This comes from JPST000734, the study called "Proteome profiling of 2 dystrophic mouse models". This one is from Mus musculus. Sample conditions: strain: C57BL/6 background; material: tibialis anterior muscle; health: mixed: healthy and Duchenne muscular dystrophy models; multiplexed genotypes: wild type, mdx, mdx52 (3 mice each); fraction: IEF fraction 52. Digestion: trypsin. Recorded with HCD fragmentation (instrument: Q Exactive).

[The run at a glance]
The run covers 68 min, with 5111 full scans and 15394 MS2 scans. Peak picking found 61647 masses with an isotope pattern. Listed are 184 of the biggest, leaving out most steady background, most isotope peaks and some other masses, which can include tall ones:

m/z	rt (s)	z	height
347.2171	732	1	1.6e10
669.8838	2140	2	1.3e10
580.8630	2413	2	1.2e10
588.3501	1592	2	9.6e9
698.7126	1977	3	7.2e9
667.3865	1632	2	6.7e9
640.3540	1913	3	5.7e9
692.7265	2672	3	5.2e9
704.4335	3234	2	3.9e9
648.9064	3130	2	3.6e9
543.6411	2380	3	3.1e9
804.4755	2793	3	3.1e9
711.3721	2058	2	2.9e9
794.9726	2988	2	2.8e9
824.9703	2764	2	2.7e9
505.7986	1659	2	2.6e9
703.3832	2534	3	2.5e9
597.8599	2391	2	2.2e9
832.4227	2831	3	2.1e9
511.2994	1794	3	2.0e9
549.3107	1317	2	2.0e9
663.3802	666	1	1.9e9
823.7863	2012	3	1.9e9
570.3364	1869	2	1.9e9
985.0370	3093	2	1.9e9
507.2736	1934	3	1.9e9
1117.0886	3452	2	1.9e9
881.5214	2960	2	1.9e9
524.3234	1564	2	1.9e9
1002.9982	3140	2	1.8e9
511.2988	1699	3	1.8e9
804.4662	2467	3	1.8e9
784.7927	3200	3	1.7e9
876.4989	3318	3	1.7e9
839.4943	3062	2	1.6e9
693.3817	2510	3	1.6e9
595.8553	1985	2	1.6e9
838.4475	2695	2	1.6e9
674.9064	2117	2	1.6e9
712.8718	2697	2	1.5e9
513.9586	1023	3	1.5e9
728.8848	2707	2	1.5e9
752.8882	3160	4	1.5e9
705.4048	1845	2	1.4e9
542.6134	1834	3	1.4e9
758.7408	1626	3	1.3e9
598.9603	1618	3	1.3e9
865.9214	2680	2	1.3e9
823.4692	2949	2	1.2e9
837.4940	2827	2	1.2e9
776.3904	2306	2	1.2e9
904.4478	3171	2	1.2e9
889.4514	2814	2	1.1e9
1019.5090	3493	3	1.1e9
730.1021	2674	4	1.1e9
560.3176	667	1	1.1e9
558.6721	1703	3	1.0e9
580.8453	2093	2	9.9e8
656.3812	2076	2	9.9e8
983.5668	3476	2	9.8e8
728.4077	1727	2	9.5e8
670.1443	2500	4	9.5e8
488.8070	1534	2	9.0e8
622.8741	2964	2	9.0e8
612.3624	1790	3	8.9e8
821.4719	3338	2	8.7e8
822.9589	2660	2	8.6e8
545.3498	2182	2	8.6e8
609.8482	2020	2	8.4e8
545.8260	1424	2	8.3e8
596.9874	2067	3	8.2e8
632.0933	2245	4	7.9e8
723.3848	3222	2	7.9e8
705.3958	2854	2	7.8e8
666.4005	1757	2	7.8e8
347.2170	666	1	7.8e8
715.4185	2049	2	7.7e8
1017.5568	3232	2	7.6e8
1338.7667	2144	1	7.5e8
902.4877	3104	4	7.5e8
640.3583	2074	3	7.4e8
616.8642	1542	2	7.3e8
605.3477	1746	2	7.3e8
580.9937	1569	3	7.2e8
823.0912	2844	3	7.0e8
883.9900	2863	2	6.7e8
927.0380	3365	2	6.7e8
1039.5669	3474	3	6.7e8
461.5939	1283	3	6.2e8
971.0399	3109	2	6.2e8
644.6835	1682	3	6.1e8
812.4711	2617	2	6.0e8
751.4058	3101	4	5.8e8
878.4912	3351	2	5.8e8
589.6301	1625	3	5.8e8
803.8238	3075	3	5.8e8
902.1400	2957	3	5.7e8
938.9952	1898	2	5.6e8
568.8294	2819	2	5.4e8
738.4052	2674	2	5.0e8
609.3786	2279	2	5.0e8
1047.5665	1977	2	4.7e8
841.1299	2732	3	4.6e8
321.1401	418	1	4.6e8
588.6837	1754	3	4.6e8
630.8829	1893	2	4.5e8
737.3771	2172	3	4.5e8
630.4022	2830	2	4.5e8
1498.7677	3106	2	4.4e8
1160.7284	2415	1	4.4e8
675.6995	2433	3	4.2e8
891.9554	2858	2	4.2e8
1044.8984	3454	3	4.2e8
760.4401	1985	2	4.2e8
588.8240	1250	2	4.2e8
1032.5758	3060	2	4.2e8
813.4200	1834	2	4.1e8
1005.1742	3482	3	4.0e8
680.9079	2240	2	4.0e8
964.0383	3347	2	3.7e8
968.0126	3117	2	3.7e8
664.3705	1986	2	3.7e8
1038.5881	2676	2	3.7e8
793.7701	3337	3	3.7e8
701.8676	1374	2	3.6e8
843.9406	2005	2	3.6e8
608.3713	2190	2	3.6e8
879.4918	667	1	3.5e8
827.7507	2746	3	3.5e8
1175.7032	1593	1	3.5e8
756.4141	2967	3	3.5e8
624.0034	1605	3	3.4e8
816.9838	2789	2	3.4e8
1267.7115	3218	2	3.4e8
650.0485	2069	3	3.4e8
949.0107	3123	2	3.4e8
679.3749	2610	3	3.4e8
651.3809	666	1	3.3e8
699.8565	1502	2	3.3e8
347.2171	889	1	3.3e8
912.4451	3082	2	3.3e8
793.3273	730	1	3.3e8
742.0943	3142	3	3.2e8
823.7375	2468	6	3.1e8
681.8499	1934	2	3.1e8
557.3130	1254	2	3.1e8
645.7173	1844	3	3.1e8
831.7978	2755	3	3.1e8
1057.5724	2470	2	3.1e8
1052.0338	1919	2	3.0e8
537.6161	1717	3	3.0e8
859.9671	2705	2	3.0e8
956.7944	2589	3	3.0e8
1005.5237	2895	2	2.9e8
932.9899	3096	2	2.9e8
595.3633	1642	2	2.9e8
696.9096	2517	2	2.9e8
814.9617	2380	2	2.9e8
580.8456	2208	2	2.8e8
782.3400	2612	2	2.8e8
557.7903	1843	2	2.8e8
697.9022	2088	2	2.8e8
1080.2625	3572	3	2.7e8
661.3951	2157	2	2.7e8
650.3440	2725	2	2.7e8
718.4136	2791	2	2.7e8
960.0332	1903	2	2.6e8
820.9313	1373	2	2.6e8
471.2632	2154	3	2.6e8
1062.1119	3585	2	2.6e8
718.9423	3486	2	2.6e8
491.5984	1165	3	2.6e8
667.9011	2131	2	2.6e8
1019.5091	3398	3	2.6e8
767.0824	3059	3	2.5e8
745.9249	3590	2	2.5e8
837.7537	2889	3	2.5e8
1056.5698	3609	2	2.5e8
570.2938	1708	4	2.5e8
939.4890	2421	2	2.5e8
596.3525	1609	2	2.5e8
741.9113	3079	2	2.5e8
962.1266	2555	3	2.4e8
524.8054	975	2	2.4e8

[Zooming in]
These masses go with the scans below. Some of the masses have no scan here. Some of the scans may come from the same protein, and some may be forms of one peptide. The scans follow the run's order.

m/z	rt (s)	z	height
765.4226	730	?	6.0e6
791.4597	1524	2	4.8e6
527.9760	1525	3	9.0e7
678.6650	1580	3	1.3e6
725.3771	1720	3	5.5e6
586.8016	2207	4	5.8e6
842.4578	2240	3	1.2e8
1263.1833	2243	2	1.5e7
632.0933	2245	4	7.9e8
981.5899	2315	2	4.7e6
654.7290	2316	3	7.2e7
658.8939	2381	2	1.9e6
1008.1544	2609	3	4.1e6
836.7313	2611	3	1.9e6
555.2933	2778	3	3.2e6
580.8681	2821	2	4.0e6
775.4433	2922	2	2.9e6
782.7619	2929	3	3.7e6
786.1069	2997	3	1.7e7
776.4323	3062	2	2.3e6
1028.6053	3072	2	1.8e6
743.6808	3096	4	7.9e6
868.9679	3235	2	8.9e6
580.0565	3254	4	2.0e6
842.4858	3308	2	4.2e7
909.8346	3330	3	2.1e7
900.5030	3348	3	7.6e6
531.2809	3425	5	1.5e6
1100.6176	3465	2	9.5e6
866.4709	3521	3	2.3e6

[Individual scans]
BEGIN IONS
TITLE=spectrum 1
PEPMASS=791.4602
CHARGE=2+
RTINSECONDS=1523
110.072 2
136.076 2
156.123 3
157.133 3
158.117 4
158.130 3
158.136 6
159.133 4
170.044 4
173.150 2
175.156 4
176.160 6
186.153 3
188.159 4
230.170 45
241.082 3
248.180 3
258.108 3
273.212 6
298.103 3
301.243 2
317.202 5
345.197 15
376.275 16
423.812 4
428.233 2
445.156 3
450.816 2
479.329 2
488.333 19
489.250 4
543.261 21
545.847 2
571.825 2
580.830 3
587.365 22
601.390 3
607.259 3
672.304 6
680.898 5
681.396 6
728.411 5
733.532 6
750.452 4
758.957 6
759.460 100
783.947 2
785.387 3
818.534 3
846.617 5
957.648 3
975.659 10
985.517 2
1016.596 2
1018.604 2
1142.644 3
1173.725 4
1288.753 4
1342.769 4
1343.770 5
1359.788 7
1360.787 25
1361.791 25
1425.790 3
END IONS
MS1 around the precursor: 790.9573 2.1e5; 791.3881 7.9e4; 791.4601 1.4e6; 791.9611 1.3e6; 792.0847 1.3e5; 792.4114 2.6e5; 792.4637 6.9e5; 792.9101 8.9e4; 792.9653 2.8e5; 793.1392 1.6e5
Peptide call: [TMT6plex]-DM[Oxidation]DELK[TMT6plex]K[TMT6plex]
Confidence: almost certain, 99%
Protein: Sodium/potassium-transporting ATPase subunit alpha-1 (Atp1a1, Q8VDN2)
Fragment ions: 230.17 (cleaved tag) | 317.20 (a1) | 345.20 (b1) | 376.28 (y1) | 428.23 (b2-CH4SO) | 479.33 (y4-H2O++) | 488.33 (y4++) | 543.26 (b3-CH4SO) | 545.85 (y5++) | 607.26 (b3) | 672.30 (b4-CH4SO) | 733.53 (y2) | 759.46 (p-CH4SO++) | 785.39 (b5-CH4SO) | 846.62 (y3) | 957.65 (y4-H2O) | 975.66 (y4) | 1142.64 (b6-CH4SO) | 1173.73 (y6-CH4SO)

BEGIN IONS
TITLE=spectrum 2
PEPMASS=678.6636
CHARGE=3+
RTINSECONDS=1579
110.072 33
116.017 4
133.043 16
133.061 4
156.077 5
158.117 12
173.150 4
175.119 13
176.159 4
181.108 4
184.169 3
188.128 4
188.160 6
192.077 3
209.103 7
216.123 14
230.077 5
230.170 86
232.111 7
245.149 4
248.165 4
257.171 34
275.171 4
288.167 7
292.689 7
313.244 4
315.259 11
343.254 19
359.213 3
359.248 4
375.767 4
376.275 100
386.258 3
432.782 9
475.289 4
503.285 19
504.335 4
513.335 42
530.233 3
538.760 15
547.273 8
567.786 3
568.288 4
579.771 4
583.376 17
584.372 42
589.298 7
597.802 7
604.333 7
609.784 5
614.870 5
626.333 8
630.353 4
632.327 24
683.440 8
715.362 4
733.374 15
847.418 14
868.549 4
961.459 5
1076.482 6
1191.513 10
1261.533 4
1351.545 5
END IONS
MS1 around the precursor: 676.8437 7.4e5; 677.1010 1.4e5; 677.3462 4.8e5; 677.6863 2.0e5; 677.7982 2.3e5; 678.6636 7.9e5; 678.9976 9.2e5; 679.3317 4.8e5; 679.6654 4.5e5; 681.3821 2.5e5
Peptide call: [TMT6plex]-LC[Carbamidomethyl]ETNNDDC[Carbamidomethyl]VAHK[TMT6plex]
Confidence: almost certain, 99%
Protein: Slit homolog 3 protein (Slit3, Q9WVB4)
Fragment ions: 110.07 (immonium H) | 133.04 (immonium C(cam)) | 181.11 (internal AH-CO) | 209.10 (internal AH) | 230.08 (internal ND) | 230.17 (cleaved tag) | 257.17 (y2++) | 292.69 (y3++) | 315.26 (a1) | 343.25 (b1) | 359.25 (y1-NH3) | 376.28 (y1) | 475.29 (a2) | 503.29 (b2) | 513.34 (y2) | 584.37 (y3) | 604.33 (a3) | 632.33 (b3) | 683.44 (y4) | 715.36 (b4-H2O) | 733.37 (b4) | 847.42 (b5) | 961.46 (b6) | 1076.48 (b7) | 1191.51 (b8) | 1351.55 (b9)

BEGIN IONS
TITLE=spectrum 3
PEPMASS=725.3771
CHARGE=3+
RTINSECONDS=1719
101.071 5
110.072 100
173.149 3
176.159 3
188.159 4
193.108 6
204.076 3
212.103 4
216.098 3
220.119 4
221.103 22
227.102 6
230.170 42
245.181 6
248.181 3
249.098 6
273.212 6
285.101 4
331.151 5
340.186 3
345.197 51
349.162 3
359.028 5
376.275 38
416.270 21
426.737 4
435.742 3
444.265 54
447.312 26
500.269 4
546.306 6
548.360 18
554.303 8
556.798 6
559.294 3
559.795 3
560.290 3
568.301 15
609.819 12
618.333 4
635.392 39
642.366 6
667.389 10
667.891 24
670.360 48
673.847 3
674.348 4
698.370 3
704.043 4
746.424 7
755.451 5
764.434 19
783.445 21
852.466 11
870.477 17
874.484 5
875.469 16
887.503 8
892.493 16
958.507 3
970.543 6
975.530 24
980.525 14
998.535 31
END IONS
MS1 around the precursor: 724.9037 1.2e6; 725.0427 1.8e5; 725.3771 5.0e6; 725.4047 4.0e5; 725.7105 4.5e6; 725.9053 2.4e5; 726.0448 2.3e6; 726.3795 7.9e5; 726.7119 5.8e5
Peptide call: [TMT6plex]-DVPELSQHM[Oxidation]QESTAK[TMT6plex]
Confidence: almost certain, 99%
Protein: Dystonin (Dst, Q91ZU6)
Fragment ions: 101.07 (immonium Q) | 110.07 (immonium H) | 216.10 (internal SQ) | 227.10 (internal PE) | 230.17 (cleaved tag) | 285.10 (internal HM[Oxidation]) | 340.19 (internal PEL) | 345.20 (b1) | 376.28 (y1) | 416.27 (a2) | 444.27 (b2) | 447.31 (y2) | 548.36 (y3) | 559.29 (b8-H2O++) | 559.80 (b8-H2O++ isotope) | 568.30 (b8++) | 635.39 (y4) | 642.37 (a4) | 670.36 (b4) | 704.04 (p-CH4SO+++) | 746.42 (y5-H2O) | 755.45 (a5) | 764.43 (y5) | 783.45 (b5) | 852.47 (b6-H2O) | 870.48 (b6) | 874.48 (y6-H2O) | 875.47 (y6-NH3) | 892.49 (y6) | 970.54 (a7) | 975.53 (y7-CH4SO) | 980.53 (b7-H2O) | 998.54 (b7)

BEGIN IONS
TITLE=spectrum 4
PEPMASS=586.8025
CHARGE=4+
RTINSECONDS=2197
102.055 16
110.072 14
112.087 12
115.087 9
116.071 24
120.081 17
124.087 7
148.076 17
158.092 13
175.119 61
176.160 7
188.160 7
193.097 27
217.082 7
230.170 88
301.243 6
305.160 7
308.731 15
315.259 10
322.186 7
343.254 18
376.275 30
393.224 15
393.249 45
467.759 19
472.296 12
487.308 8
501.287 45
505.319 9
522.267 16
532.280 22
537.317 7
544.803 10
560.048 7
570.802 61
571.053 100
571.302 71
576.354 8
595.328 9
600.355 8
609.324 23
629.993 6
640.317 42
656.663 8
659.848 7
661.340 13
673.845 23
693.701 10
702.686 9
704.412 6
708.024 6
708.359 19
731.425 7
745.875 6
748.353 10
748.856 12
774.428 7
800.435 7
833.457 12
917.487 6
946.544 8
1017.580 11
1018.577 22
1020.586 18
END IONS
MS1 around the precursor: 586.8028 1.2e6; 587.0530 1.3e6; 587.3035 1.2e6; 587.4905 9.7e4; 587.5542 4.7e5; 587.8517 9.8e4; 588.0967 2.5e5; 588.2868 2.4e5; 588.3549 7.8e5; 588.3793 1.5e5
Peptide call: [TMT6plex]-M[Oxidation]K[TMT6plex]DTDSEEE[Methyl]IREAFR
Confidence: highly likely, 85%
Protein: Calmodulin-1 (Calm1, P0DP26) (or a close relative)
Fragment ions: 102.06 (immonium E) | 112.09 (immonium R-NH3) | 120.08 (immonium F) | 158.09 (y1-NH3) | 175.12 (y1) | 230.17 (cleaved tag) | 305.16 (y2-NH3) | 322.19 (y2) | 393.22 (y3) | 467.76 (y7++) | 522.27 (y4) | 532.28 (y8++) | 570.80 (p-CH4SO++++) | 571.05 (p-CH4SO++++ isotope) | 571.30 (p-CH4SO++++ 2nd isotope) | 640.32 (y10++) | 656.66 (y14+++) | 661.34 (y5-NH3) | 748.35 (y12++) | 748.86 (y12++ isotope) | 774.43 (y6-NH3) | 917.49 (y7-NH3)

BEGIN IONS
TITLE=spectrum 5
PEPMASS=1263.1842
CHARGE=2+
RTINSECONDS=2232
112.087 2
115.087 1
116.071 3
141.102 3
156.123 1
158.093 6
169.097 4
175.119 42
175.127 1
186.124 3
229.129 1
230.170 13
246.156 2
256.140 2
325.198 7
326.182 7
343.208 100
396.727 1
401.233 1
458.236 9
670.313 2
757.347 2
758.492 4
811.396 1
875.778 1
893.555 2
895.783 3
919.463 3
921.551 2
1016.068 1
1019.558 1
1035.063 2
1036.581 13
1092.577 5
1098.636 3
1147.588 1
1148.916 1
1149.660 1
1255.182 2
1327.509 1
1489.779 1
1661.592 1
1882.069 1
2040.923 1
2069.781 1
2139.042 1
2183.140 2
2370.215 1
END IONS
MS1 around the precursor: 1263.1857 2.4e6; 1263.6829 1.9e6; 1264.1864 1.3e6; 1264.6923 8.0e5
Peptide call: [TMT6plex]-NGK[TMT6plex]YDLDFK[TMT6plex]SPDDPAR
Confidence: almost certain, 99%
Protein: Beta-enolase (Eno3, P21550)
Fragment ions: 112.09 (immonium R-NH3) | 141.10 (internal PA-CO) | 158.09 (y1-NH3) | 169.10 (internal PA) | 175.12 (y1) | 229.13 (y2-NH3) | 230.17 (cleaved tag) | 246.16 (y2) | 325.20 (y3-H2O) | 326.18 (y3-NH3) | 343.21 (y3) | 401.23 (b2) | 458.24 (y4) | 670.31 (y6) | 757.35 (y7) | 758.49 (b3) | 893.56 (a4) | 921.55 (b4) | 1019.56 (b5-NH3) | 1036.58 (b5) | 1149.66 (b6) | 1489.78 (y11) | 2183.14 (b13)

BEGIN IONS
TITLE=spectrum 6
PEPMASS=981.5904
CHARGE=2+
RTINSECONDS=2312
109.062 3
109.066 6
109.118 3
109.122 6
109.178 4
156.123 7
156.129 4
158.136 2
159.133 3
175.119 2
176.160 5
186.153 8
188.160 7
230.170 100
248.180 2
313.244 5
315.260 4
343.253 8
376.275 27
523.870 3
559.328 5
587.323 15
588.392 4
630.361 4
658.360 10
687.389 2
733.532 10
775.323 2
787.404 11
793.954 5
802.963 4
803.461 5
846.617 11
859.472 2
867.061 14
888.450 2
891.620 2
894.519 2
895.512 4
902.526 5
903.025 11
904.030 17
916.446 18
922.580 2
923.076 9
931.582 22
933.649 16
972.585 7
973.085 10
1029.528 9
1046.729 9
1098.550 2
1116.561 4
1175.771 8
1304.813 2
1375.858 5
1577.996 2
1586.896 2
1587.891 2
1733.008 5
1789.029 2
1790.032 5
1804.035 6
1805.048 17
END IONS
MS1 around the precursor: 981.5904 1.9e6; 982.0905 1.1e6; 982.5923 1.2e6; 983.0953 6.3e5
Peptide call: [TMT6plex]-EK[Succinyl]AEELSLK[TMT6plex]K[TMT6plex]
Confidence: highly likely, 90%
Protein: Myomesin-1 (Myom1, Q62234)
Fragment ions: 230.17 (cleaved tag) | 376.28 (y1) | 523.87 (y5++) | 559.33 (a2) | 587.32 (b2) | 588.39 (y6++) | 630.36 (a3) | 658.36 (b3) | 733.53 (y2) | 787.40 (b4) | 793.95 (b9++) | 846.62 (y3) | 888.45 (a5) | 916.45 (b5) | 933.65 (y4) | 972.59 (p-H2O++) | 973.09 (p-NH3++) | 1029.53 (b6) | 1046.73 (y5) | 1098.55 (b7-H2O) | 1116.56 (b7) | 1175.77 (y6) | 1304.81 (y7) | 1375.86 (y8) | 1586.90 (b9) | 1587.89 (b9 isotope)

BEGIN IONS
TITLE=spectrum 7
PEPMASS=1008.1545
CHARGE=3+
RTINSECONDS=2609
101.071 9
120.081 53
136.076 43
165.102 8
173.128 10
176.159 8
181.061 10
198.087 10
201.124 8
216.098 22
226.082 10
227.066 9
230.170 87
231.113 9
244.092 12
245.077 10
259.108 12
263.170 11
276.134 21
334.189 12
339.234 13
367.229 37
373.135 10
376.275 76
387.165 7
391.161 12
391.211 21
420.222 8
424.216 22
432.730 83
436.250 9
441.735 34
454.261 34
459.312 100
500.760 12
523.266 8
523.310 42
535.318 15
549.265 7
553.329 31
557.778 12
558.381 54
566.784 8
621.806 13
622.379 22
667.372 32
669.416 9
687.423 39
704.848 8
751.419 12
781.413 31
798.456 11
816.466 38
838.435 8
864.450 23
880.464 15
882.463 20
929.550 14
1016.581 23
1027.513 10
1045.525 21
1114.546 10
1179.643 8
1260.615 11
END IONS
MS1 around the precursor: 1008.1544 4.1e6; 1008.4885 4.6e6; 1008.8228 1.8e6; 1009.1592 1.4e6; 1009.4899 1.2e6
Peptide call: [TMT6plex]-HSVNNTYSQFQDEYSLEEVM[Oxidation]K[TMT6plex]
Confidence: almost certain, 99%
Protein: Sterol carrier protein 2 (Scp2, P32020)
Fragment ions: 101.07 (immonium Q) | 120.08 (immonium F) | 136.08 (immonium Y) | 173.13 (internal SL-CO) | 198.09 (internal NT-H2O) | 201.12 (internal SL) | 216.10 (internal NT) | 227.07 (internal DE-H2O) | 230.17 (cleaved tag) | 244.09 (internal QD) | 245.08 (internal DE) | 276.13 (internal QF) | 334.19 (b4++) | 339.23 (a1) | 367.23 (b1) | 373.14 (internal QDE) | 376.28 (y1) | 391.16 (internal FQD) | 391.21 (b5++) | 432.73 (b6-H2O++) | 436.25 (b2-H2O) | 441.74 (b6++) | 454.26 (b2) | 459.31 (y2-CH4SO) | 523.27 (b7++) | 523.31 (y2) | 535.32 (b3-H2O) | 553.33 (b3) | 557.78 (b8-H2O++) | 558.38 (y3-CH4SO) | 566.78 (b8++) | 621.81 (b9-H2O++) | 622.38 (y3) | 667.37 (b4) | 687.42 (y4-CH4SO) | 751.42 (y4) | 781.41 (b5) | 816.47 (y5-CH4SO) | 864.45 (b6-H2O) | 880.46 (y5) | 882.46 (b6) | 929.55 (y6-CH4SO) | 1016.58 (y7-CH4SO) | 1027.51 (b7-H2O) | 1045.53 (b7) | 1114.55 (b8-H2O) | 1179.64 (y8-CH4SO) | 1260.62 (b9)

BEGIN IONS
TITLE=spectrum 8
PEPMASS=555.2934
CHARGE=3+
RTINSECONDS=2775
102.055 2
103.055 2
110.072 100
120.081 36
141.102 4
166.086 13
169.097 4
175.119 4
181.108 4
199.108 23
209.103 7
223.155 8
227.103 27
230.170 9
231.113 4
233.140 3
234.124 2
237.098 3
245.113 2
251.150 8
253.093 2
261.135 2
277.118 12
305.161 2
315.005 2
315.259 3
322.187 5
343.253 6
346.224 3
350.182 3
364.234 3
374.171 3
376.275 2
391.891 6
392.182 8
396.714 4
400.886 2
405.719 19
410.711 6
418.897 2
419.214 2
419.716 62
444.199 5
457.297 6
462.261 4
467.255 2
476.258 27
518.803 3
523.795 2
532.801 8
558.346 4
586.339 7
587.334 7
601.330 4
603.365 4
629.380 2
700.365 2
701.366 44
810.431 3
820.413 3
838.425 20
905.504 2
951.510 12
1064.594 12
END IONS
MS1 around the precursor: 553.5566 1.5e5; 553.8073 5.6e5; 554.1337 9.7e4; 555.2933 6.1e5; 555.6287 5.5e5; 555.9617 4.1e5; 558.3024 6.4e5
Peptide call: [TMT6plex]-LNEDHLLHAPEF
Confidence: almost certain, 99%
Protein: Myomesin-1 (Myom1, Q62234)
Fragment ions: 102.06 (immonium E) | 110.07 (immonium H) | 120.08 (immonium F) | 141.10 (internal AP-CO) | 166.09 (y1) | 169.10 (internal AP) | 181.11 (internal HA-CO) | 199.11 (internal PE-CO) | 209.10 (internal HA) | 223.16 (internal HL-CO) | 227.10 (internal PE) | 230.17 (cleaved tag) | 251.15 (internal HL) | 253.09 (internal DH) | 277.12 (y2-H2O) | 315.26 (a1) | 322.19 (internal LHA) | 343.25 (b1) | 364.23 (internal HLL) | 374.17 (y3-H2O) | 392.18 (y3) | 410.71 (b5-H2O++) | 419.72 (b5++) | 457.30 (b2) | 467.26 (b6-H2O++) | 476.26 (b6++) | 523.80 (b7-H2O++) | 532.80 (b7++) | 558.35 (a3) | 586.34 (b3) | 601.33 (b8++) | 701.37 (b4) | 810.43 (a5) | 820.41 (b5-H2O) | 838.43 (b5) | 951.51 (b6) | 1064.59 (b7)

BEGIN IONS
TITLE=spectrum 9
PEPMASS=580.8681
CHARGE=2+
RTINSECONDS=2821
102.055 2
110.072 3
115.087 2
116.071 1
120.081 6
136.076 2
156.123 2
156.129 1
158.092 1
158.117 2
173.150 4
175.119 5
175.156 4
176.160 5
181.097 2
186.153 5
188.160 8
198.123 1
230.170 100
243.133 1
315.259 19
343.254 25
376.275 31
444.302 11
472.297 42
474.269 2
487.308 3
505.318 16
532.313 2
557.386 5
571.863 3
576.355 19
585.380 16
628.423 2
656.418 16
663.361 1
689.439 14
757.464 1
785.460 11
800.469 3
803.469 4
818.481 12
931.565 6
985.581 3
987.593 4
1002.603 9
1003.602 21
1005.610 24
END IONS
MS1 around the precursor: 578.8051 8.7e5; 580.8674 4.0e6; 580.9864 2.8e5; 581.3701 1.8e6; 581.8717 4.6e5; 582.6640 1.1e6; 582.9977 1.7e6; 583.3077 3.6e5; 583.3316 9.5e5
Peptide call: no reliable match

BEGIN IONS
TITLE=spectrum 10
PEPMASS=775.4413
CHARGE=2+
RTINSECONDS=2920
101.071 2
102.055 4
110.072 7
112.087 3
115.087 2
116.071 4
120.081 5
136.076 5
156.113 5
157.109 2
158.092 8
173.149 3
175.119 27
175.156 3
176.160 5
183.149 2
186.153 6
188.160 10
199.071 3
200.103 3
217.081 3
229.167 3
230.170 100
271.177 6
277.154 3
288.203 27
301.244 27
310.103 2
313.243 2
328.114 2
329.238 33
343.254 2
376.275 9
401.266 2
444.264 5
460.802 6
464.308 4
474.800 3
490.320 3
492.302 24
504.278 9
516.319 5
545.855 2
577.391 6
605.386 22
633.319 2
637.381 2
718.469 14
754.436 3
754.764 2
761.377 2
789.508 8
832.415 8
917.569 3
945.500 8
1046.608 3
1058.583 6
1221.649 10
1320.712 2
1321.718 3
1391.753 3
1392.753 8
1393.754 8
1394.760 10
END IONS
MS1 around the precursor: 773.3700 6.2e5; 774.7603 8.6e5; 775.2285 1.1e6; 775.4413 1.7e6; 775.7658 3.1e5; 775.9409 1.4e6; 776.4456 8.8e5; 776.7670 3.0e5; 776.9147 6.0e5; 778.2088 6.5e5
Peptide call: [TMT6plex]-VYIIAQESELR
Confidence: almost certain, 99%
Protein: DNA helicase B (Helb, Q6NVF4)
Fragment ions: 101.07 (immonium Q) | 102.06 (immonium E) | 112.09 (immonium R-NH3) | 136.08 (immonium Y) | 157.11 (y1-H2O) | 158.09 (y1-NH3) | 175.12 (y1) | 199.07 (internal ES-H2O) | 200.10 (internal AQ) | 217.08 (internal ES) | 230.17 (cleaved tag) | 271.18 (y2-NH3) | 277.15 (internal YI) | 288.20 (y2) | 301.24 (a1) | 329.24 (b1) | 464.31 (a2) | 492.30 (b2) | 504.28 (y4) | 577.39 (a3) | 605.39 (b3) | 633.32 (y5) | 718.47 (b4) | 761.38 (y6) | 789.51 (b5) | 832.42 (y7) | 917.57 (b6) | 945.50 (y8) | 1046.61 (b7) | 1058.58 (y9) | 1221.65 (y10)

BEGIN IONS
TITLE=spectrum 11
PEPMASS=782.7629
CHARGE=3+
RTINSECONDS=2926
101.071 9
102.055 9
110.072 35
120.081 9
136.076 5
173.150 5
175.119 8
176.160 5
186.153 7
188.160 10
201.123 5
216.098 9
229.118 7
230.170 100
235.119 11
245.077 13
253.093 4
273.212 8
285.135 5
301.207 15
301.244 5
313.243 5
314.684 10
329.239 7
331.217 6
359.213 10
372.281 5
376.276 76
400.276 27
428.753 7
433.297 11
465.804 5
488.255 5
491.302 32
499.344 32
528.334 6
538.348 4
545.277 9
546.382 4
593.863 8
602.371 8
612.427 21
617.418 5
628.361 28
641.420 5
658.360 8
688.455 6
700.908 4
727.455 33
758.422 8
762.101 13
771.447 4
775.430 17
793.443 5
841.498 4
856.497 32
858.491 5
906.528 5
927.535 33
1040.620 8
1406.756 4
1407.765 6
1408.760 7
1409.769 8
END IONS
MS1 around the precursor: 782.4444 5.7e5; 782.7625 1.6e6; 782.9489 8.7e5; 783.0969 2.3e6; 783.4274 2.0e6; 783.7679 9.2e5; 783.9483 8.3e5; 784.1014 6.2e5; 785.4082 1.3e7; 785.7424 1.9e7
Peptide call: [TMT6plex]-AVVLDEAISQSTQFHDK[TMT6plex]
Confidence: almost certain, 99%
Protein: Dystonin (Dst, Q91ZU6)
Fragment ions: 101.07 (immonium Q) | 102.06 (immonium E) | 110.07 (immonium H) | 120.08 (immonium F) | 201.12 (internal IS) | 216.10 (internal SQ) | 229.12 (internal LD) | 230.17 (cleaved tag) | 245.08 (internal DE) | 253.09 (internal HD) | 273.21 (a1) | 285.14 (internal FH) | 301.21 (b1) | 314.68 (y3++) | 372.28 (a2) | 376.28 (y1) | 400.28 (b2) | 491.30 (y2) | 499.34 (b3) | 612.43 (b4) | 628.36 (y3) | 727.46 (b5) | 775.43 (y4) | 856.50 (b6) | 927.54 (b7) | 1040.62 (b8)

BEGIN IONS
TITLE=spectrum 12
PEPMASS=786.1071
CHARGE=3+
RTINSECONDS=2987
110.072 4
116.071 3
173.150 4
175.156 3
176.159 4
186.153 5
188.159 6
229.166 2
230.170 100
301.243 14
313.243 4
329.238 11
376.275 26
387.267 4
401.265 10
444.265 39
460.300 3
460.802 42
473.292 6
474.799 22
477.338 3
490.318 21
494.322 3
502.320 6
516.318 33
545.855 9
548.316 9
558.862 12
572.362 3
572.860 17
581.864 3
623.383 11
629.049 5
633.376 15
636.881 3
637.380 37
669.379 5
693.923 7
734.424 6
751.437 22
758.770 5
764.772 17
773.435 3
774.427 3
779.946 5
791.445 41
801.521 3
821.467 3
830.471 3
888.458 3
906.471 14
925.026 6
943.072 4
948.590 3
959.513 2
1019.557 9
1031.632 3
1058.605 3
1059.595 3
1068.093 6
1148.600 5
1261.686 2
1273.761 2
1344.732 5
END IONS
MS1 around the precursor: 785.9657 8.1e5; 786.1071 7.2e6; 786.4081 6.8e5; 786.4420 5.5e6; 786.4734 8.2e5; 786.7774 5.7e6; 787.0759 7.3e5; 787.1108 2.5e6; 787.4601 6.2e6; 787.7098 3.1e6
Peptide call: [TMT6plex]-VDK[TMT6plex]FM[Oxidation]IELDGTE[Methyl]NK[TMT6plex]
Confidence: highly likely, 90%
Protein: Beta-enolase (Eno3, P21550)
Fragment ions: 230.17 (cleaved tag) | 301.24 (a1) | 329.24 (b1) | 376.28 (y1) | 401.27 (b3++) | 444.27 (b2) | 473.29 (y2-NH3) | 474.80 (b4++) | 490.32 (y2) | 548.32 (b5++) | 633.38 (y3) | 669.38 (b7++) | 734.42 (y4) | 764.77 (p-CH4SO+++) | 773.44 (y5-H2O) | 791.45 (y5) | 801.52 (b3) | 888.46 (y6-H2O) | 906.47 (y6) | 948.59 (b4) | 1019.56 (y7) | 1031.63 (b5-CH4SO) | 1148.60 (y8) | 1261.69 (y9) | 1273.76 (b7-CH4SO)

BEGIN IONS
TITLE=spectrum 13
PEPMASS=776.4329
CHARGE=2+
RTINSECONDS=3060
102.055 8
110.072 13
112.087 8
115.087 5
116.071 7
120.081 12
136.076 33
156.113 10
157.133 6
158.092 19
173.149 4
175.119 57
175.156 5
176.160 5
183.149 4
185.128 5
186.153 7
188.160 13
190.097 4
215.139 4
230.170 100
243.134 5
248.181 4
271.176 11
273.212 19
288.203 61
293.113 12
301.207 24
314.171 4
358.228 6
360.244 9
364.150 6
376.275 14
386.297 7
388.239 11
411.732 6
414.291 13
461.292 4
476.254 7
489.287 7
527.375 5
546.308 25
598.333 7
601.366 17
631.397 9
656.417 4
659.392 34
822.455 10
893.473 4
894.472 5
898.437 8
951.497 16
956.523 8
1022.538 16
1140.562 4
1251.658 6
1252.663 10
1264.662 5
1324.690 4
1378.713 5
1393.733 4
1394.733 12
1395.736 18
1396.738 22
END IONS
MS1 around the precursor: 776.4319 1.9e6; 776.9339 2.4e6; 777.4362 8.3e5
Peptide call: [TMT6plex]-ASTGIYEALELR
Confidence: almost certain, 99%
Protein: Beta-enolase (Eno3, P21550) (or a close relative)
Fragment ions: 102.06 (immonium E) | 112.09 (immonium R-NH3) | 136.08 (immonium Y) | 157.13 (internal AL-CO) | 158.09 (y1-NH3) | 175.12 (y1) | 185.13 (internal AL) | 215.14 (internal LE-CO) | 230.17 (cleaved tag) | 243.13 (internal LE) | 271.18 (y2-NH3) | 273.21 (a1) | 288.20 (y2) | 293.11 (internal YE) | 301.21 (b1) | 314.17 (internal EAL) | 360.24 (a2) | 364.15 (internal YEA) | 388.24 (b2) | 461.29 (a3) | 489.29 (b3) | 546.31 (b4) | 601.37 (y5) | 631.40 (a5) | 659.39 (b5) | 822.46 (b6) | 893.47 (y7) | 894.47 (y7 isotope) | 951.50 (b7) | 1022.54 (b8) | 1251.66 (y11) | 1264.66 (b10)

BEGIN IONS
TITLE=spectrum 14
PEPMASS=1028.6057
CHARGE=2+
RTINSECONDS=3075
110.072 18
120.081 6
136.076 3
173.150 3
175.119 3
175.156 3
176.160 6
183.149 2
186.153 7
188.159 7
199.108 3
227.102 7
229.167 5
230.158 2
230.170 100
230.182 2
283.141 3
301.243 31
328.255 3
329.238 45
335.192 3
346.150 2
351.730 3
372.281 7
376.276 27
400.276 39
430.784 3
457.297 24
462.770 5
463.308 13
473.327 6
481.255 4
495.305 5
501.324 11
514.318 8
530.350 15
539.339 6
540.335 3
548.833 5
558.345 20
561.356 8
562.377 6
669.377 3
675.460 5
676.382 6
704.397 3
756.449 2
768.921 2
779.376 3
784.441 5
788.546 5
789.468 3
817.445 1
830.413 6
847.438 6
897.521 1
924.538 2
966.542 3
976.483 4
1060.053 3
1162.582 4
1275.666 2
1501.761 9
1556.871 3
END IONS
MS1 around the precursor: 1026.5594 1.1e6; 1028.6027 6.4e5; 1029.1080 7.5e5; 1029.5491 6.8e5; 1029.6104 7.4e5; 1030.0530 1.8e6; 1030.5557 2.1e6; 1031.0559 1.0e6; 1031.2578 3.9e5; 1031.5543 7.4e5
Peptide call: [TMT6plex]-VATPGQEGEAVLLVSK[TMT6plex]
Confidence: more likely than not, 80%
Lower-ranked matches: [TMT6plex]-VATGPQEGEAVLLVSK[TMT6plex] (less likely, 15%)
The peaks leave doubt about the order of one residue pair.
Protein: Carnosine synthase 1 (Carns1, Q6ZPS2), if the peptide is right
Fragment ions (first sequence): 230.17 (cleaved tag) | 283.14 (internal PGQ) | 301.24 (a1) | 329.24 (b1) | 372.28 (a2) | 376.28 (y1) | 400.28 (b2) | 463.31 (y2) | 473.33 (a3) | 501.32 (b3) | 562.38 (y3) | 675.46 (y4) | 788.55 (y5)

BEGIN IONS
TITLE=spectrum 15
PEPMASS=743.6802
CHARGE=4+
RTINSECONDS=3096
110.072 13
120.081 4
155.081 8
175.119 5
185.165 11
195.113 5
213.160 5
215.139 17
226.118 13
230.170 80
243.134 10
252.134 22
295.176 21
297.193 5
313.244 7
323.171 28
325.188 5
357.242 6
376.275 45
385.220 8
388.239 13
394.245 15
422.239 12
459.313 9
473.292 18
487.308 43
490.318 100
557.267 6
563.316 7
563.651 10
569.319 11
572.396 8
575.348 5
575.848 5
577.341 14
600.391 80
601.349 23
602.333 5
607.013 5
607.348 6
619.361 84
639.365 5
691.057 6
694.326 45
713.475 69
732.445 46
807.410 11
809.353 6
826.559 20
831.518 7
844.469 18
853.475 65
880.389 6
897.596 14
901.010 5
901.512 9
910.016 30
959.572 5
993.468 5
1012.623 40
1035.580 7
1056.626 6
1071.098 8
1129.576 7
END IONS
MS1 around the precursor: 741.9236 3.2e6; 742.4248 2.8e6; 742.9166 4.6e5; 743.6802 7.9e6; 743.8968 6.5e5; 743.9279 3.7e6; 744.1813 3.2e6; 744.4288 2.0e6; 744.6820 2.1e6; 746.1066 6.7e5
Peptide call: [TMT6plex]-GTVIIIAN[Deamidated]HGDRIDIPPGAVLENK[TMT6plex]
Confidence: almost certain, 99%
Protein: UTP--glucose-1-phosphate uridylyltransferase (Ugp2, Q91ZJ5)
Fragment ions: 110.07 (immonium H) | 155.08 (internal PG) | 185.17 (internal VI-CO) | 195.11 (internal PP) | 213.16 (internal VI) | 215.14 (internal LE-CO) | 226.12 (internal PGA) | 230.17 (cleaved tag) | 243.13 (internal LE) | 252.13 (internal PPG) | 323.17 (internal PPGA) | 325.19 (internal PGAV) | 376.28 (y1) | 385.22 (internal DRI) | 388.24 (b2) | 422.24 (internal PPGAV) | 459.31 (a3) | 473.29 (y2-NH3) | 487.31 (b3) | 490.32 (y2) | 569.32 (b14+++) | 572.40 (a4) | 575.35 (b9++) | 575.85 (b9++ isotope) | 577.34 (y9++) | 600.39 (b4) | 601.35 (y3-H2O) | 602.33 (y3-NH3) | 607.01 (b15+++) | 607.35 (b15+++ isotope) | 619.36 (y3) | 639.37 (b16+++) | 713.48 (b5) | 732.45 (y4) | 826.56 (b6) | 831.52 (y5) | 844.47 (b14-H2O++) | 853.48 (b14++) | 897.60 (b7) | 901.01 (b15-H2O++) | 901.51 (b15-NH3++) | 910.02 (b15++) | 959.57 (y7) | 1012.62 (b8) | 1035.58 (b18++) | 1056.63 (y8) | 1071.10 (b19++)

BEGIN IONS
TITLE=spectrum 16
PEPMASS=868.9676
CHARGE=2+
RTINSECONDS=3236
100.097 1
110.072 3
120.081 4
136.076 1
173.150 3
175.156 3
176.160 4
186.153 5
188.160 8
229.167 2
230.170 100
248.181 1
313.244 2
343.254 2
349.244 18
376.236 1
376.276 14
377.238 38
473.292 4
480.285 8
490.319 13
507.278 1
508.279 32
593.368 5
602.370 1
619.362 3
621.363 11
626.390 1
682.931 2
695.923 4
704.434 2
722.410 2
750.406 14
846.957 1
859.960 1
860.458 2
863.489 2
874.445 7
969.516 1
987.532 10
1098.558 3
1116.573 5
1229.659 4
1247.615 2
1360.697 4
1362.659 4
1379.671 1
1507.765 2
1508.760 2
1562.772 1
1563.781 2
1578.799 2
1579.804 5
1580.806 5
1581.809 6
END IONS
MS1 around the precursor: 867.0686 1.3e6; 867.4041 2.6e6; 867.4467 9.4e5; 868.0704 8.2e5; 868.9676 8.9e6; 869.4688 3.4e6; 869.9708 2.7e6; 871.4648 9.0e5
Peptide call: [TMT6plex]-FMIELD[Dehydrated]GTENK[TMT6plex]
Confidence: more likely than not, 80%
Lower-ranked matches: [TMT6plex]-FMIELDGT[Dehydrated]ENK[TMT6plex] (less likely, 5%)
Positional isomers that this scan does not fully resolve.
Protein: Beta-enolase (Eno3, P21550)
Fragment ions (first sequence): 120.08 (immonium F) | 230.17 (cleaved tag) | 349.24 (a1) | 376.28 (y1) | 377.24 (b1) | 473.29 (y2-NH3) | 480.29 (a2) | 490.32 (y2) | 508.28 (b2) | 593.37 (a3) | 619.36 (y3) | 621.36 (b3) | 722.41 (a4) | 750.41 (b4) | 859.96 (p-H2O++) | 860.46 (p-NH3++) | 863.49 (b5) | 874.45 (y6) | 969.52 (y7-H2O) | 987.53 (y7) | 1098.56 (y8-H2O) | 1116.57 (y8) | 1229.66 (y9) | 1247.62 (b9) | 1360.70 (y10)

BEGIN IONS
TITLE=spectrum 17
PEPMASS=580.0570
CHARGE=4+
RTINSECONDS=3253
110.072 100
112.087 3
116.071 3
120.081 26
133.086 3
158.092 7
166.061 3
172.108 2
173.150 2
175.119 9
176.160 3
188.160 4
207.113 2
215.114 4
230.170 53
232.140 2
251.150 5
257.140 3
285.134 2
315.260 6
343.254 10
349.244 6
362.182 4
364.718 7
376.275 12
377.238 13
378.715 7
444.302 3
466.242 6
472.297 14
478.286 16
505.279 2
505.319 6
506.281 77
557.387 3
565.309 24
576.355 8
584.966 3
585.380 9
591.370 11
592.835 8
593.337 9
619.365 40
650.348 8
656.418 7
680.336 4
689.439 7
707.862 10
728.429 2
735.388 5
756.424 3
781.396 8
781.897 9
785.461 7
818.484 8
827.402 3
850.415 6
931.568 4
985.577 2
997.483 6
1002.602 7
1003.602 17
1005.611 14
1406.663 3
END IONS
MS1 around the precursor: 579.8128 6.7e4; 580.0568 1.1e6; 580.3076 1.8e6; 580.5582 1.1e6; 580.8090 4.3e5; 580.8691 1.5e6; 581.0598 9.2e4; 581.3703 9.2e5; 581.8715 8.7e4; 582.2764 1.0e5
Peptide call: [TMT6plex]-FEIHFDDK[TMT6plex]FDVSFGR
Confidence: almost certain, 99%
Protein: Myomesin-1 (Myom1, Q62234)
Fragment ions: 110.07 (immonium H) | 112.09 (immonium R-NH3) | 120.08 (immonium F) | 158.09 (y1-NH3) | 175.12 (y1) | 215.11 (y2-NH3) | 230.17 (cleaved tag) | 232.14 (y2) | 251.15 (internal IH) | 257.14 (internal HF-CO) | 285.13 (internal HF) | 349.24 (a1) | 362.18 (y3-NH3) | 377.24 (b1) | 378.72 (b4++) | 466.24 (y4) | 478.29 (a2) | 506.28 (b2) | 565.31 (y5) | 584.97 (b10+++) | 591.37 (a3) | 592.84 (y8++) | 593.34 (y8++ isotope) | 619.37 (b3) | 650.35 (y9++) | 680.34 (y6) | 707.86 (y10++) | 728.43 (a4) | 735.39 (internal FDDK[TMT6plex]) | 756.42 (b4) | 781.40 (y11++) | 781.90 (y11++ isotope) | 827.40 (y7)

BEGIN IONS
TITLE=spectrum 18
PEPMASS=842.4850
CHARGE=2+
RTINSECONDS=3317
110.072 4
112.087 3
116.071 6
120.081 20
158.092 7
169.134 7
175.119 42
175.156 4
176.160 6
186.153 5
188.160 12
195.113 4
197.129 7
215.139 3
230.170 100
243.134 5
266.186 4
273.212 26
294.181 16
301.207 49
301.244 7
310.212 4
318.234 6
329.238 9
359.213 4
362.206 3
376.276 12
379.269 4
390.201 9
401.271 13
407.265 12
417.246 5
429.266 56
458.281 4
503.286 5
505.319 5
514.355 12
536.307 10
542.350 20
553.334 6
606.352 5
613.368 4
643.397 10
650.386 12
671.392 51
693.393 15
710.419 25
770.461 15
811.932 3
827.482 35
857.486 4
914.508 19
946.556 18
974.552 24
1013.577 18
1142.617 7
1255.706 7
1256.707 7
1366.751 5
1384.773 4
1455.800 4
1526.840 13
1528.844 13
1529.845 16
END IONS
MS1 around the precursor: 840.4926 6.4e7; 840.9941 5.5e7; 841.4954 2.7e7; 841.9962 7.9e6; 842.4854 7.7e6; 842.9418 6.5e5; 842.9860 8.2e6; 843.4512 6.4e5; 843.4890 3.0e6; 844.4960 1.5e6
Peptide call: [TMT6plex]-AQLEVGFPPVLER
Confidence: almost certain, 99%
Protein: Coenzyme Q-binding protein COQ10 homolog B, mitochondrial (Coq10a, E9Q3H6)
Fragment ions: 112.09 (immonium R-NH3) | 120.08 (immonium F) | 158.09 (y1-NH3) | 169.13 (internal PV-CO) | 175.12 (y1) | 195.11 (internal PP) | 197.13 (internal PV) | 215.14 (internal LE-CO) | 230.17 (cleaved tag) | 243.13 (internal LE) | 273.21 (a1) | 294.18 (internal PPV) | 301.21 (b1) | 310.21 (internal PVL) | 401.27 (a2) | 407.27 (internal PPVL) | 417.25 (y3) | 429.27 (b2) | 514.36 (a3) | 536.31 (internal PPVLE) | 542.35 (b3) | 613.37 (y5) | 643.40 (a4) | 671.39 (b4) | 693.39 (y6-NH3) | 710.42 (y6) | 770.46 (b5) | 827.48 (b6) | 857.49 (y7) | 914.51 (y8) | 946.56 (a7) | 974.55 (b7) | 1013.58 (y9) | 1142.62 (y10) | 1255.71 (y11) | 1256.71 (y11 isotope)

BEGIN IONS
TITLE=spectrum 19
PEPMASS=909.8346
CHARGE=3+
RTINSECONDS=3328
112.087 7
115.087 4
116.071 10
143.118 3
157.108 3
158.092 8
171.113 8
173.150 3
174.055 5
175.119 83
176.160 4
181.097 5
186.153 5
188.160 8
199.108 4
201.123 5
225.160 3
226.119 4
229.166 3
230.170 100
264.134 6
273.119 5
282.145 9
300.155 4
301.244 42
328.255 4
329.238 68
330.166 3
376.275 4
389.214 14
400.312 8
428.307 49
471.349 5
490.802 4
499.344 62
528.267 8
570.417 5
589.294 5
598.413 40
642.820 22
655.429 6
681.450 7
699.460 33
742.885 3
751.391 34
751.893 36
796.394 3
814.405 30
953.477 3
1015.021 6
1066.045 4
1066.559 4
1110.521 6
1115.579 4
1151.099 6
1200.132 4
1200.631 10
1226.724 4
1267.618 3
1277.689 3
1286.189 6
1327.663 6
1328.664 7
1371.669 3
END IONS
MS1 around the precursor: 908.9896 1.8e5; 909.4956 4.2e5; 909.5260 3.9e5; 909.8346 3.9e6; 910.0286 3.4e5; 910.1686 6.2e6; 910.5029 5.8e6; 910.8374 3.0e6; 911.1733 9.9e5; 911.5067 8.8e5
Peptide call: [TMT6plex]-VVAVTPTTLDLSW[Dioxidation]LRPQAEVDR
Confidence: about even, 40%
Protein: Tenascin XB (Tnxb, A0A5F8MPH8), if the peptide is right
Fragment ions: 112.09 (immonium R-NH3) | 143.12 (internal VA-CO) | 157.11 (y1-H2O) | 158.09 (y1-NH3) | 171.11 (internal VA) | 175.12 (y1) | 181.10 (internal TP-H2O) | 199.11 (internal TP) | 201.12 (internal VT) | 226.12 (internal PQ) | 230.17 (cleaved tag) | 273.12 (y2-NH3) | 282.15 (internal TPT-H2O) | 300.16 (internal TPT) | 301.24 (a1) | 329.24 (b1) | 330.17 (internal TLD) | 389.21 (y3) | 400.31 (a2) | 428.31 (b2) | 471.35 (a3) | 499.34 (b3) | 528.27 (internal PTTLD) | 570.42 (a4) | 589.29 (y5) | 598.41 (b4) | 642.82 (y10-NH3++) | 681.45 (b5-H2O) | 699.46 (b5) | 742.89 (y12-NH3++) | 751.39 (y12++) | 751.89 (y12++ isotope) | 796.39 (y7-H2O) | 814.41 (y7) | 953.48 (y8-NH3) | 1015.02 (y17++) | 1066.56 (y9-NH3) | 1200.13 (y21++) | 1200.63 (y21++ isotope) | 1226.72 (b10) | 1371.67 (y11-NH3)

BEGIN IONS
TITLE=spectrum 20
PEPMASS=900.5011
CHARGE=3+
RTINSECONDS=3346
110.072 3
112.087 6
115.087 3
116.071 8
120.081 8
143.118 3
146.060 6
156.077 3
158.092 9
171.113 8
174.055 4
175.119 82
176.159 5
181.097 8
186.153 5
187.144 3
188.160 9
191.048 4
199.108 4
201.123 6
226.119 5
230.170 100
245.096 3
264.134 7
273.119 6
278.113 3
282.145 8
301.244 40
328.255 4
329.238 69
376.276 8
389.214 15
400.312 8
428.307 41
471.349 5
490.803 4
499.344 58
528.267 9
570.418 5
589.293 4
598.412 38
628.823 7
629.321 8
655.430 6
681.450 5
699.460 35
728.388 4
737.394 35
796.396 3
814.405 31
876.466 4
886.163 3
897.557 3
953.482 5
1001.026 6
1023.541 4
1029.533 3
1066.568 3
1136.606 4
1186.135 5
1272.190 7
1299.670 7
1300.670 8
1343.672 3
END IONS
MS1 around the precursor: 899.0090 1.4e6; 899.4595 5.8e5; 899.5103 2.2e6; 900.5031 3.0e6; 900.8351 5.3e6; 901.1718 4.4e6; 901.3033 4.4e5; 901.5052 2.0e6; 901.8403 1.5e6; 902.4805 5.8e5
Peptide call: [TMT6plex]-VVAVTPTTLDLSW[Trp->Kynurenin]LRPQAEVDR
Confidence: highly likely, 85%
Protein: Tenascin XB (Tnxb, A0A5F8MPH8)
Fragment ions: 112.09 (immonium R-NH3) | 143.12 (internal VA-CO) | 158.09 (y1-NH3) | 171.11 (internal VA) | 175.12 (y1) | 181.10 (internal TP-H2O) | 199.11 (internal TP) | 201.12 (internal VT) | 226.12 (internal PQ) | 230.17 (cleaved tag) | 273.12 (y2-NH3) | 278.11 (internal SW[Trp->Kynurenin]) | 301.24 (a1) | 329.24 (b1) | 389.21 (y3) | 400.31 (a2) | 428.31 (b2) | 471.35 (a3) | 499.34 (b3) | 528.27 (internal PTTLD) | 570.42 (a4) | 589.29 (y5) | 598.41 (b4) | 628.82 (y10-NH3++) | 629.32 (y10-NH3++ isotope) | 681.45 (b5-H2O) | 699.46 (b5) | 728.39 (y12-H2O++) | 737.39 (y12++) | 796.40 (y7-H2O) | 814.41 (y7) | 897.56 (b7) | 953.48 (y8-NH3) | 1001.03 (y17++) | 1066.57 (y9-NH3) | 1136.61 (y20++) | 1186.14 (y21++) | 1343.67 (y11-NH3)

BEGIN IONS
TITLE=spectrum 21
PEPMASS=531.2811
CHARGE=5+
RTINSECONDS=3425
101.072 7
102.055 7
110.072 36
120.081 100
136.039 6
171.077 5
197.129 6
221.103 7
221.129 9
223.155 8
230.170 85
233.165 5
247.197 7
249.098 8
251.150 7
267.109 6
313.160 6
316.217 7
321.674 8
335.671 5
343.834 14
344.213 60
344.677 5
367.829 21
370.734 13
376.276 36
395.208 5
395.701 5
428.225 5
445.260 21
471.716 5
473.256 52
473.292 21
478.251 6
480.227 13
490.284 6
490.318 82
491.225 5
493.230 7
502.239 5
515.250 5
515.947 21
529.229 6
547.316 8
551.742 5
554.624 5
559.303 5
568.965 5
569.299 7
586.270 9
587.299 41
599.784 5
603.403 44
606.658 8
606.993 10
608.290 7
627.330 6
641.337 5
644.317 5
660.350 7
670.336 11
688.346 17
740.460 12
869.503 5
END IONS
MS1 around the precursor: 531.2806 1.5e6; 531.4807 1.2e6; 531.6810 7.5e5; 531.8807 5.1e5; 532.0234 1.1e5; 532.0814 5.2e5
Peptide call: [TMT6plex]-NENTFLDLTVQQIEHLNK[TMT6plex] with a potassium ion in place of a proton (+37.956 Da); the site is not settled
Confidence: highly likely, 90%
Protein: UTP--glucose-1-phosphate uridylyltransferase (Ugp2, Q91ZJ5)
Fragment ions: 101.07 (immonium Q) | 102.06 (immonium E) | 110.07 (immonium H) | 120.08 (immonium F) | 223.16 (internal HL-CO) | 230.17 (cleaved tag) | 249.10 (internal EH-H2O) | 251.15 (internal HL) | 267.11 (internal EH) | 316.22 (a1) | 344.21 (b1) | 370.73 (y4++) | 376.28 (y1) | 445.26 (a2) | 473.26 (b2) | 473.29 (y2-NH3) | 490.32 (y2) | 547.32 (y7-NH3++) | 559.30 (a3) | 568.97 (y12+++) | 569.30 (y12+++ isotope) | 587.30 (b3) | 603.40 (y3) | 606.66 (y13+++) | 606.99 (y13+++ isotope) | 660.35 (a4) | 670.34 (b4-H2O) | 688.35 (b4) | 740.46 (y4) | 869.50 (y5)

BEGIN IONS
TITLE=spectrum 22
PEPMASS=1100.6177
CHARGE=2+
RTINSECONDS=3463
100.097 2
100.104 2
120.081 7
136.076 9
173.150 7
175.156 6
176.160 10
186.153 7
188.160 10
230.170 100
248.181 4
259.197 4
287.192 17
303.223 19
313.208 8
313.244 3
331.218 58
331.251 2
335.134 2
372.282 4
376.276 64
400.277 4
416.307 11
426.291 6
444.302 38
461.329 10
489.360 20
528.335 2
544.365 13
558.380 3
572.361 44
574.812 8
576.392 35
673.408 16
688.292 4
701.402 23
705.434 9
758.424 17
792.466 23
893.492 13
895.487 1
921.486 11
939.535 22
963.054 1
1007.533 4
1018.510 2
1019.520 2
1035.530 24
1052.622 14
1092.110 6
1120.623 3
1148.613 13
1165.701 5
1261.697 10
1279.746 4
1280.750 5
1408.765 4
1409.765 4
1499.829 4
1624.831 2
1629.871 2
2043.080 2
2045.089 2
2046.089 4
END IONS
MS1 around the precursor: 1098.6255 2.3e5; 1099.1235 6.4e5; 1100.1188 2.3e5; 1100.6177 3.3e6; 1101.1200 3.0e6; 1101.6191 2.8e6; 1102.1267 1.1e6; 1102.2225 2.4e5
Peptide call: [TMT6plex]-TLQEGYNLLFSESLK[TMT6plex]
Confidence: almost certain, 99%
Protein: Dystonin (Dst, Q91ZU6)
Fragment ions: 120.08 (immonium F) | 136.08 (immonium Y) | 230.17 (cleaved tag) | 303.22 (a1) | 331.22 (b1) | 335.13 (internal GYN) | 376.28 (y1) | 416.31 (a2) | 426.29 (b2-H2O) | 444.30 (b2) | 489.36 (y2) | 544.37 (a3) | 558.38 (y3-H2O) | 572.36 (b3) | 576.39 (y3) | 673.41 (a4) | 701.40 (b4) | 705.43 (y4) | 758.42 (b5) | 792.47 (y5) | 893.49 (a6) | 921.49 (b6) | 939.54 (y6) | 1007.53 (a7) | 1018.51 (b7-NH3) | 1019.52 (b7-NH3 isotope) | 1035.53 (b7) | 1052.62 (y7) | 1092.11 (p-NH3++) | 1120.62 (a8) | 1148.61 (b8) | 1165.70 (y8) | 1261.70 (b9) | 1279.75 (y9) | 1280.75 (y9 isotope) | 1408.77 (b10) | 1409.77 (b10 isotope) | 1499.83 (y11) | 1624.83 (b12)

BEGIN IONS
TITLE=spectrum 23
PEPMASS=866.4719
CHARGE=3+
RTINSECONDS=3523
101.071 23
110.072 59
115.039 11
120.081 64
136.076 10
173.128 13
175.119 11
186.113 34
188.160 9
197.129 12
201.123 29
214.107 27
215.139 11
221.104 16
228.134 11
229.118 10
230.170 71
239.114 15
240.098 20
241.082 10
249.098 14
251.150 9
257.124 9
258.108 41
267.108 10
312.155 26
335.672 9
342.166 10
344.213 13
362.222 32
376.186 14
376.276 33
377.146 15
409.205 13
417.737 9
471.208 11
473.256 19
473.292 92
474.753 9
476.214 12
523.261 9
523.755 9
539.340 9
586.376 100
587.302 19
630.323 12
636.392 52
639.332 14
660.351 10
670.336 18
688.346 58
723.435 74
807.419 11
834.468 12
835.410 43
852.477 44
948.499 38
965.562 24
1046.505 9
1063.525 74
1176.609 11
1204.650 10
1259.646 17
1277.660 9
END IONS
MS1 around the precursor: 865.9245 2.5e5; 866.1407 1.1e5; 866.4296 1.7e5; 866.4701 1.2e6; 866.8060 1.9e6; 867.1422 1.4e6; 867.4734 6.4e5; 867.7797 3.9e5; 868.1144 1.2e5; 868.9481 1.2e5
Against scan 21, the neutral mass is about 54.98 Da lighter. Recurring here: scan 21's b1, b2, b3, b4 and y1.
Peptide call: [TMT6plex]-NENTFLDLTVQQIEHLN[Ammonia-loss]K[TMT6plex]
Confidence: more likely than not, 75%
Protein: UTP--glucose-1-phosphate uridylyltransferase (Ugp2, Q91ZJ5), if the peptide is right
Fragment ions: 101.07 (immonium Q) | 110.07 (immonium H) | 120.08 (immonium F) | 173.13 (internal TV-CO) | 197.13 (internal LT-H2O) | 201.12 (internal TV) | 215.14 (internal LT) | 228.13 (internal VQ) | 229.12 (internal LD) | 230.17 (cleaved tag) | 239.11 (internal EH-CO) | 249.10 (internal EH-H2O) | 251.15 (internal HL) | 257.12 (internal QQ) | 267.11 (internal EH) | 344.21 (b1) | 362.22 (y4++) | 376.19 (internal FLD) | 376.28 (y1) | 417.74 (y5-H2O++) | 473.26 (b2) | 473.29 (y2) | 586.38 (y3) | 587.30 (b3) | 660.35 (a4) | 670.34 (b4-H2O) | 688.35 (b4) | 723.44 (y4) | 807.42 (a5) | 834.47 (y5-H2O) | 835.41 (b5) | 852.48 (y5) | 948.50 (b6) | 965.56 (y6) | 1046.51 (b7-NH3) | 1063.53 (b7) | 1176.61 (b8) | 1204.65 (y8-NH3) | 1259.65 (b9-H2O) | 1277.66 (b9)

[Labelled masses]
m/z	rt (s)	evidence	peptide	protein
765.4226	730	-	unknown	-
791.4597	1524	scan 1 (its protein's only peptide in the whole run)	[TMT6plex]-DM[Oxidation]DELK[TMT6plex]K[TMT6plex]	Atp1a1 (rests on one peptide)
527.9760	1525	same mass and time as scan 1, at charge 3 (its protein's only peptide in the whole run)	[TMT6plex]-DM[Oxidation]DELK[TMT6plex]K[TMT6plex]	Atp1a1 (rests on one peptide)
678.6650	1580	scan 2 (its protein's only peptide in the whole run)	[TMT6plex]-LC[Carbamidomethyl]ETNNDDC[Carbamidomethyl]VAHK[TMT6plex]	Slit3 (rests on one peptide)
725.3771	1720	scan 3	[TMT6plex]-DVPELSQHM[Oxidation]QESTAK[TMT6plex]	Dst
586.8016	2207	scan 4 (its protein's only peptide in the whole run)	[TMT6plex]-M[Oxidation]K[TMT6plex]DTDSEEE[Methyl]IREAFR	Calm1 (or a close relative) (rests on one peptide)
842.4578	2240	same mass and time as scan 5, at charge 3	[TMT6plex]-NGK[TMT6plex]YDLDFK[TMT6plex]SPDDPAR	Eno3
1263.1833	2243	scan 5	[TMT6plex]-NGK[TMT6plex]YDLDFK[TMT6plex]SPDDPAR	Eno3
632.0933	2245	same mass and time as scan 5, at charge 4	[TMT6plex]-NGK[TMT6plex]YDLDFK[TMT6plex]SPDDPAR	Eno3
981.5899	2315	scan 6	[TMT6plex]-EK[Succinyl]AEELSLK[TMT6plex]K[TMT6plex]	Myom1
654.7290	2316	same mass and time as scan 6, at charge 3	[TMT6plex]-EK[Succinyl]AEELSLK[TMT6plex]K[TMT6plex]	Myom1
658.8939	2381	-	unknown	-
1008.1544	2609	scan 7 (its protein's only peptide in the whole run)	[TMT6plex]-HSVNNTYSQFQDEYSLEEVM[Oxidation]K[TMT6plex]	Scp2 (rests on one peptide)
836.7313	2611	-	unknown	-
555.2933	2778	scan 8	[TMT6plex]-LNEDHLLHAPEF	Myom1
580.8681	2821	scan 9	unknown	-
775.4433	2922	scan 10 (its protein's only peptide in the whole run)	[TMT6plex]-VYIIAQESELR	Helb (rests on one peptide)
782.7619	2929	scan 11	[TMT6plex]-AVVLDEAISQSTQFHDK[TMT6plex]	Dst
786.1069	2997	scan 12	[TMT6plex]-VDK[TMT6plex]FM[Oxidation]IELDGTE[Methyl]NK[TMT6plex]	Eno3
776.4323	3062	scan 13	[TMT6plex]-ASTGIYEALELR	Eno3 (or a close relative)
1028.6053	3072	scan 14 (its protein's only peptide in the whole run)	[TMT6plex]-VATPGQEGEAVLLVSK[TMT6plex] (uncertain)	Carns1, if the peptide is right (rests on one peptide)
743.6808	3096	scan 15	[TMT6plex]-GTVIIIAN[Deamidated]HGDRIDIPPGAVLENK[TMT6plex]	Ugp2
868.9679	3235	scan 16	[TMT6plex]-FMIELD[Dehydrated]GTENK[TMT6plex] (site uncertain)	Eno3
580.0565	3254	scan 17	[TMT6plex]-FEIHFDDK[TMT6plex]FDVSFGR	Myom1
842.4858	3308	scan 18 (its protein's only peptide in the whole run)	[TMT6plex]-AQLEVGFPPVLER	Coq10a (rests on one peptide)
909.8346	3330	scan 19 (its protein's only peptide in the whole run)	[TMT6plex]-VVAVTPTTLDLSW[Dioxidation]LRPQAEVDR (only a guess)	Tnxb, if the peptide is right (rests on one peptide)
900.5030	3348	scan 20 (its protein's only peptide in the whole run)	[TMT6plex]-VVAVTPTTLDLSW[Trp->Kynurenin]LRPQAEVDR	Tnxb (rests on one peptide)
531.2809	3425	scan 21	[TMT6plex]-NENTFLDLTVQQIEHLNK[TMT6plex] with a potassium ion in place of a proton (+37.956 Da) (unlocalised)	Ugp2
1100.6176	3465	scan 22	[TMT6plex]-TLQEGYNLLFSESLK[TMT6plex]	Dst
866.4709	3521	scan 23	[TMT6plex]-NENTFLDLTVQQIEHLN[Ammonia-loss]K[TMT6plex] (uncertain)	Ugp2, if the peptide is right

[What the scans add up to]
- Scans 3, 11 and 22: 3 peptides of Dystonin (Dst, Q91ZU6). These scans cover residues 1519-1533, 4229-4243 and 5859-5875 of its 7393 residues.
- Scans 5, 12, 13 and 16: 4 peptides of Beta-enolase (Eno3, P21550). These scans cover residues 39-50, 90-103 and 254-269 of its 434 residues. 1 of the peptides could also come from a close relative.
- Scans 6, 8 and 17: 3 peptides of Myomesin-1 (Myom1, Q62234). These scans cover residues 228-237, 249-260 and 383-397 of its 1667 residues.
- Scans 15 and 21: 2 peptides of UTP--glucose-1-phosphate uridylyltransferase (Ugp2, Q91ZJ5). These scans cover residues 134-151 and 474-497 of its 508 residues. Scan 23 may belong here too.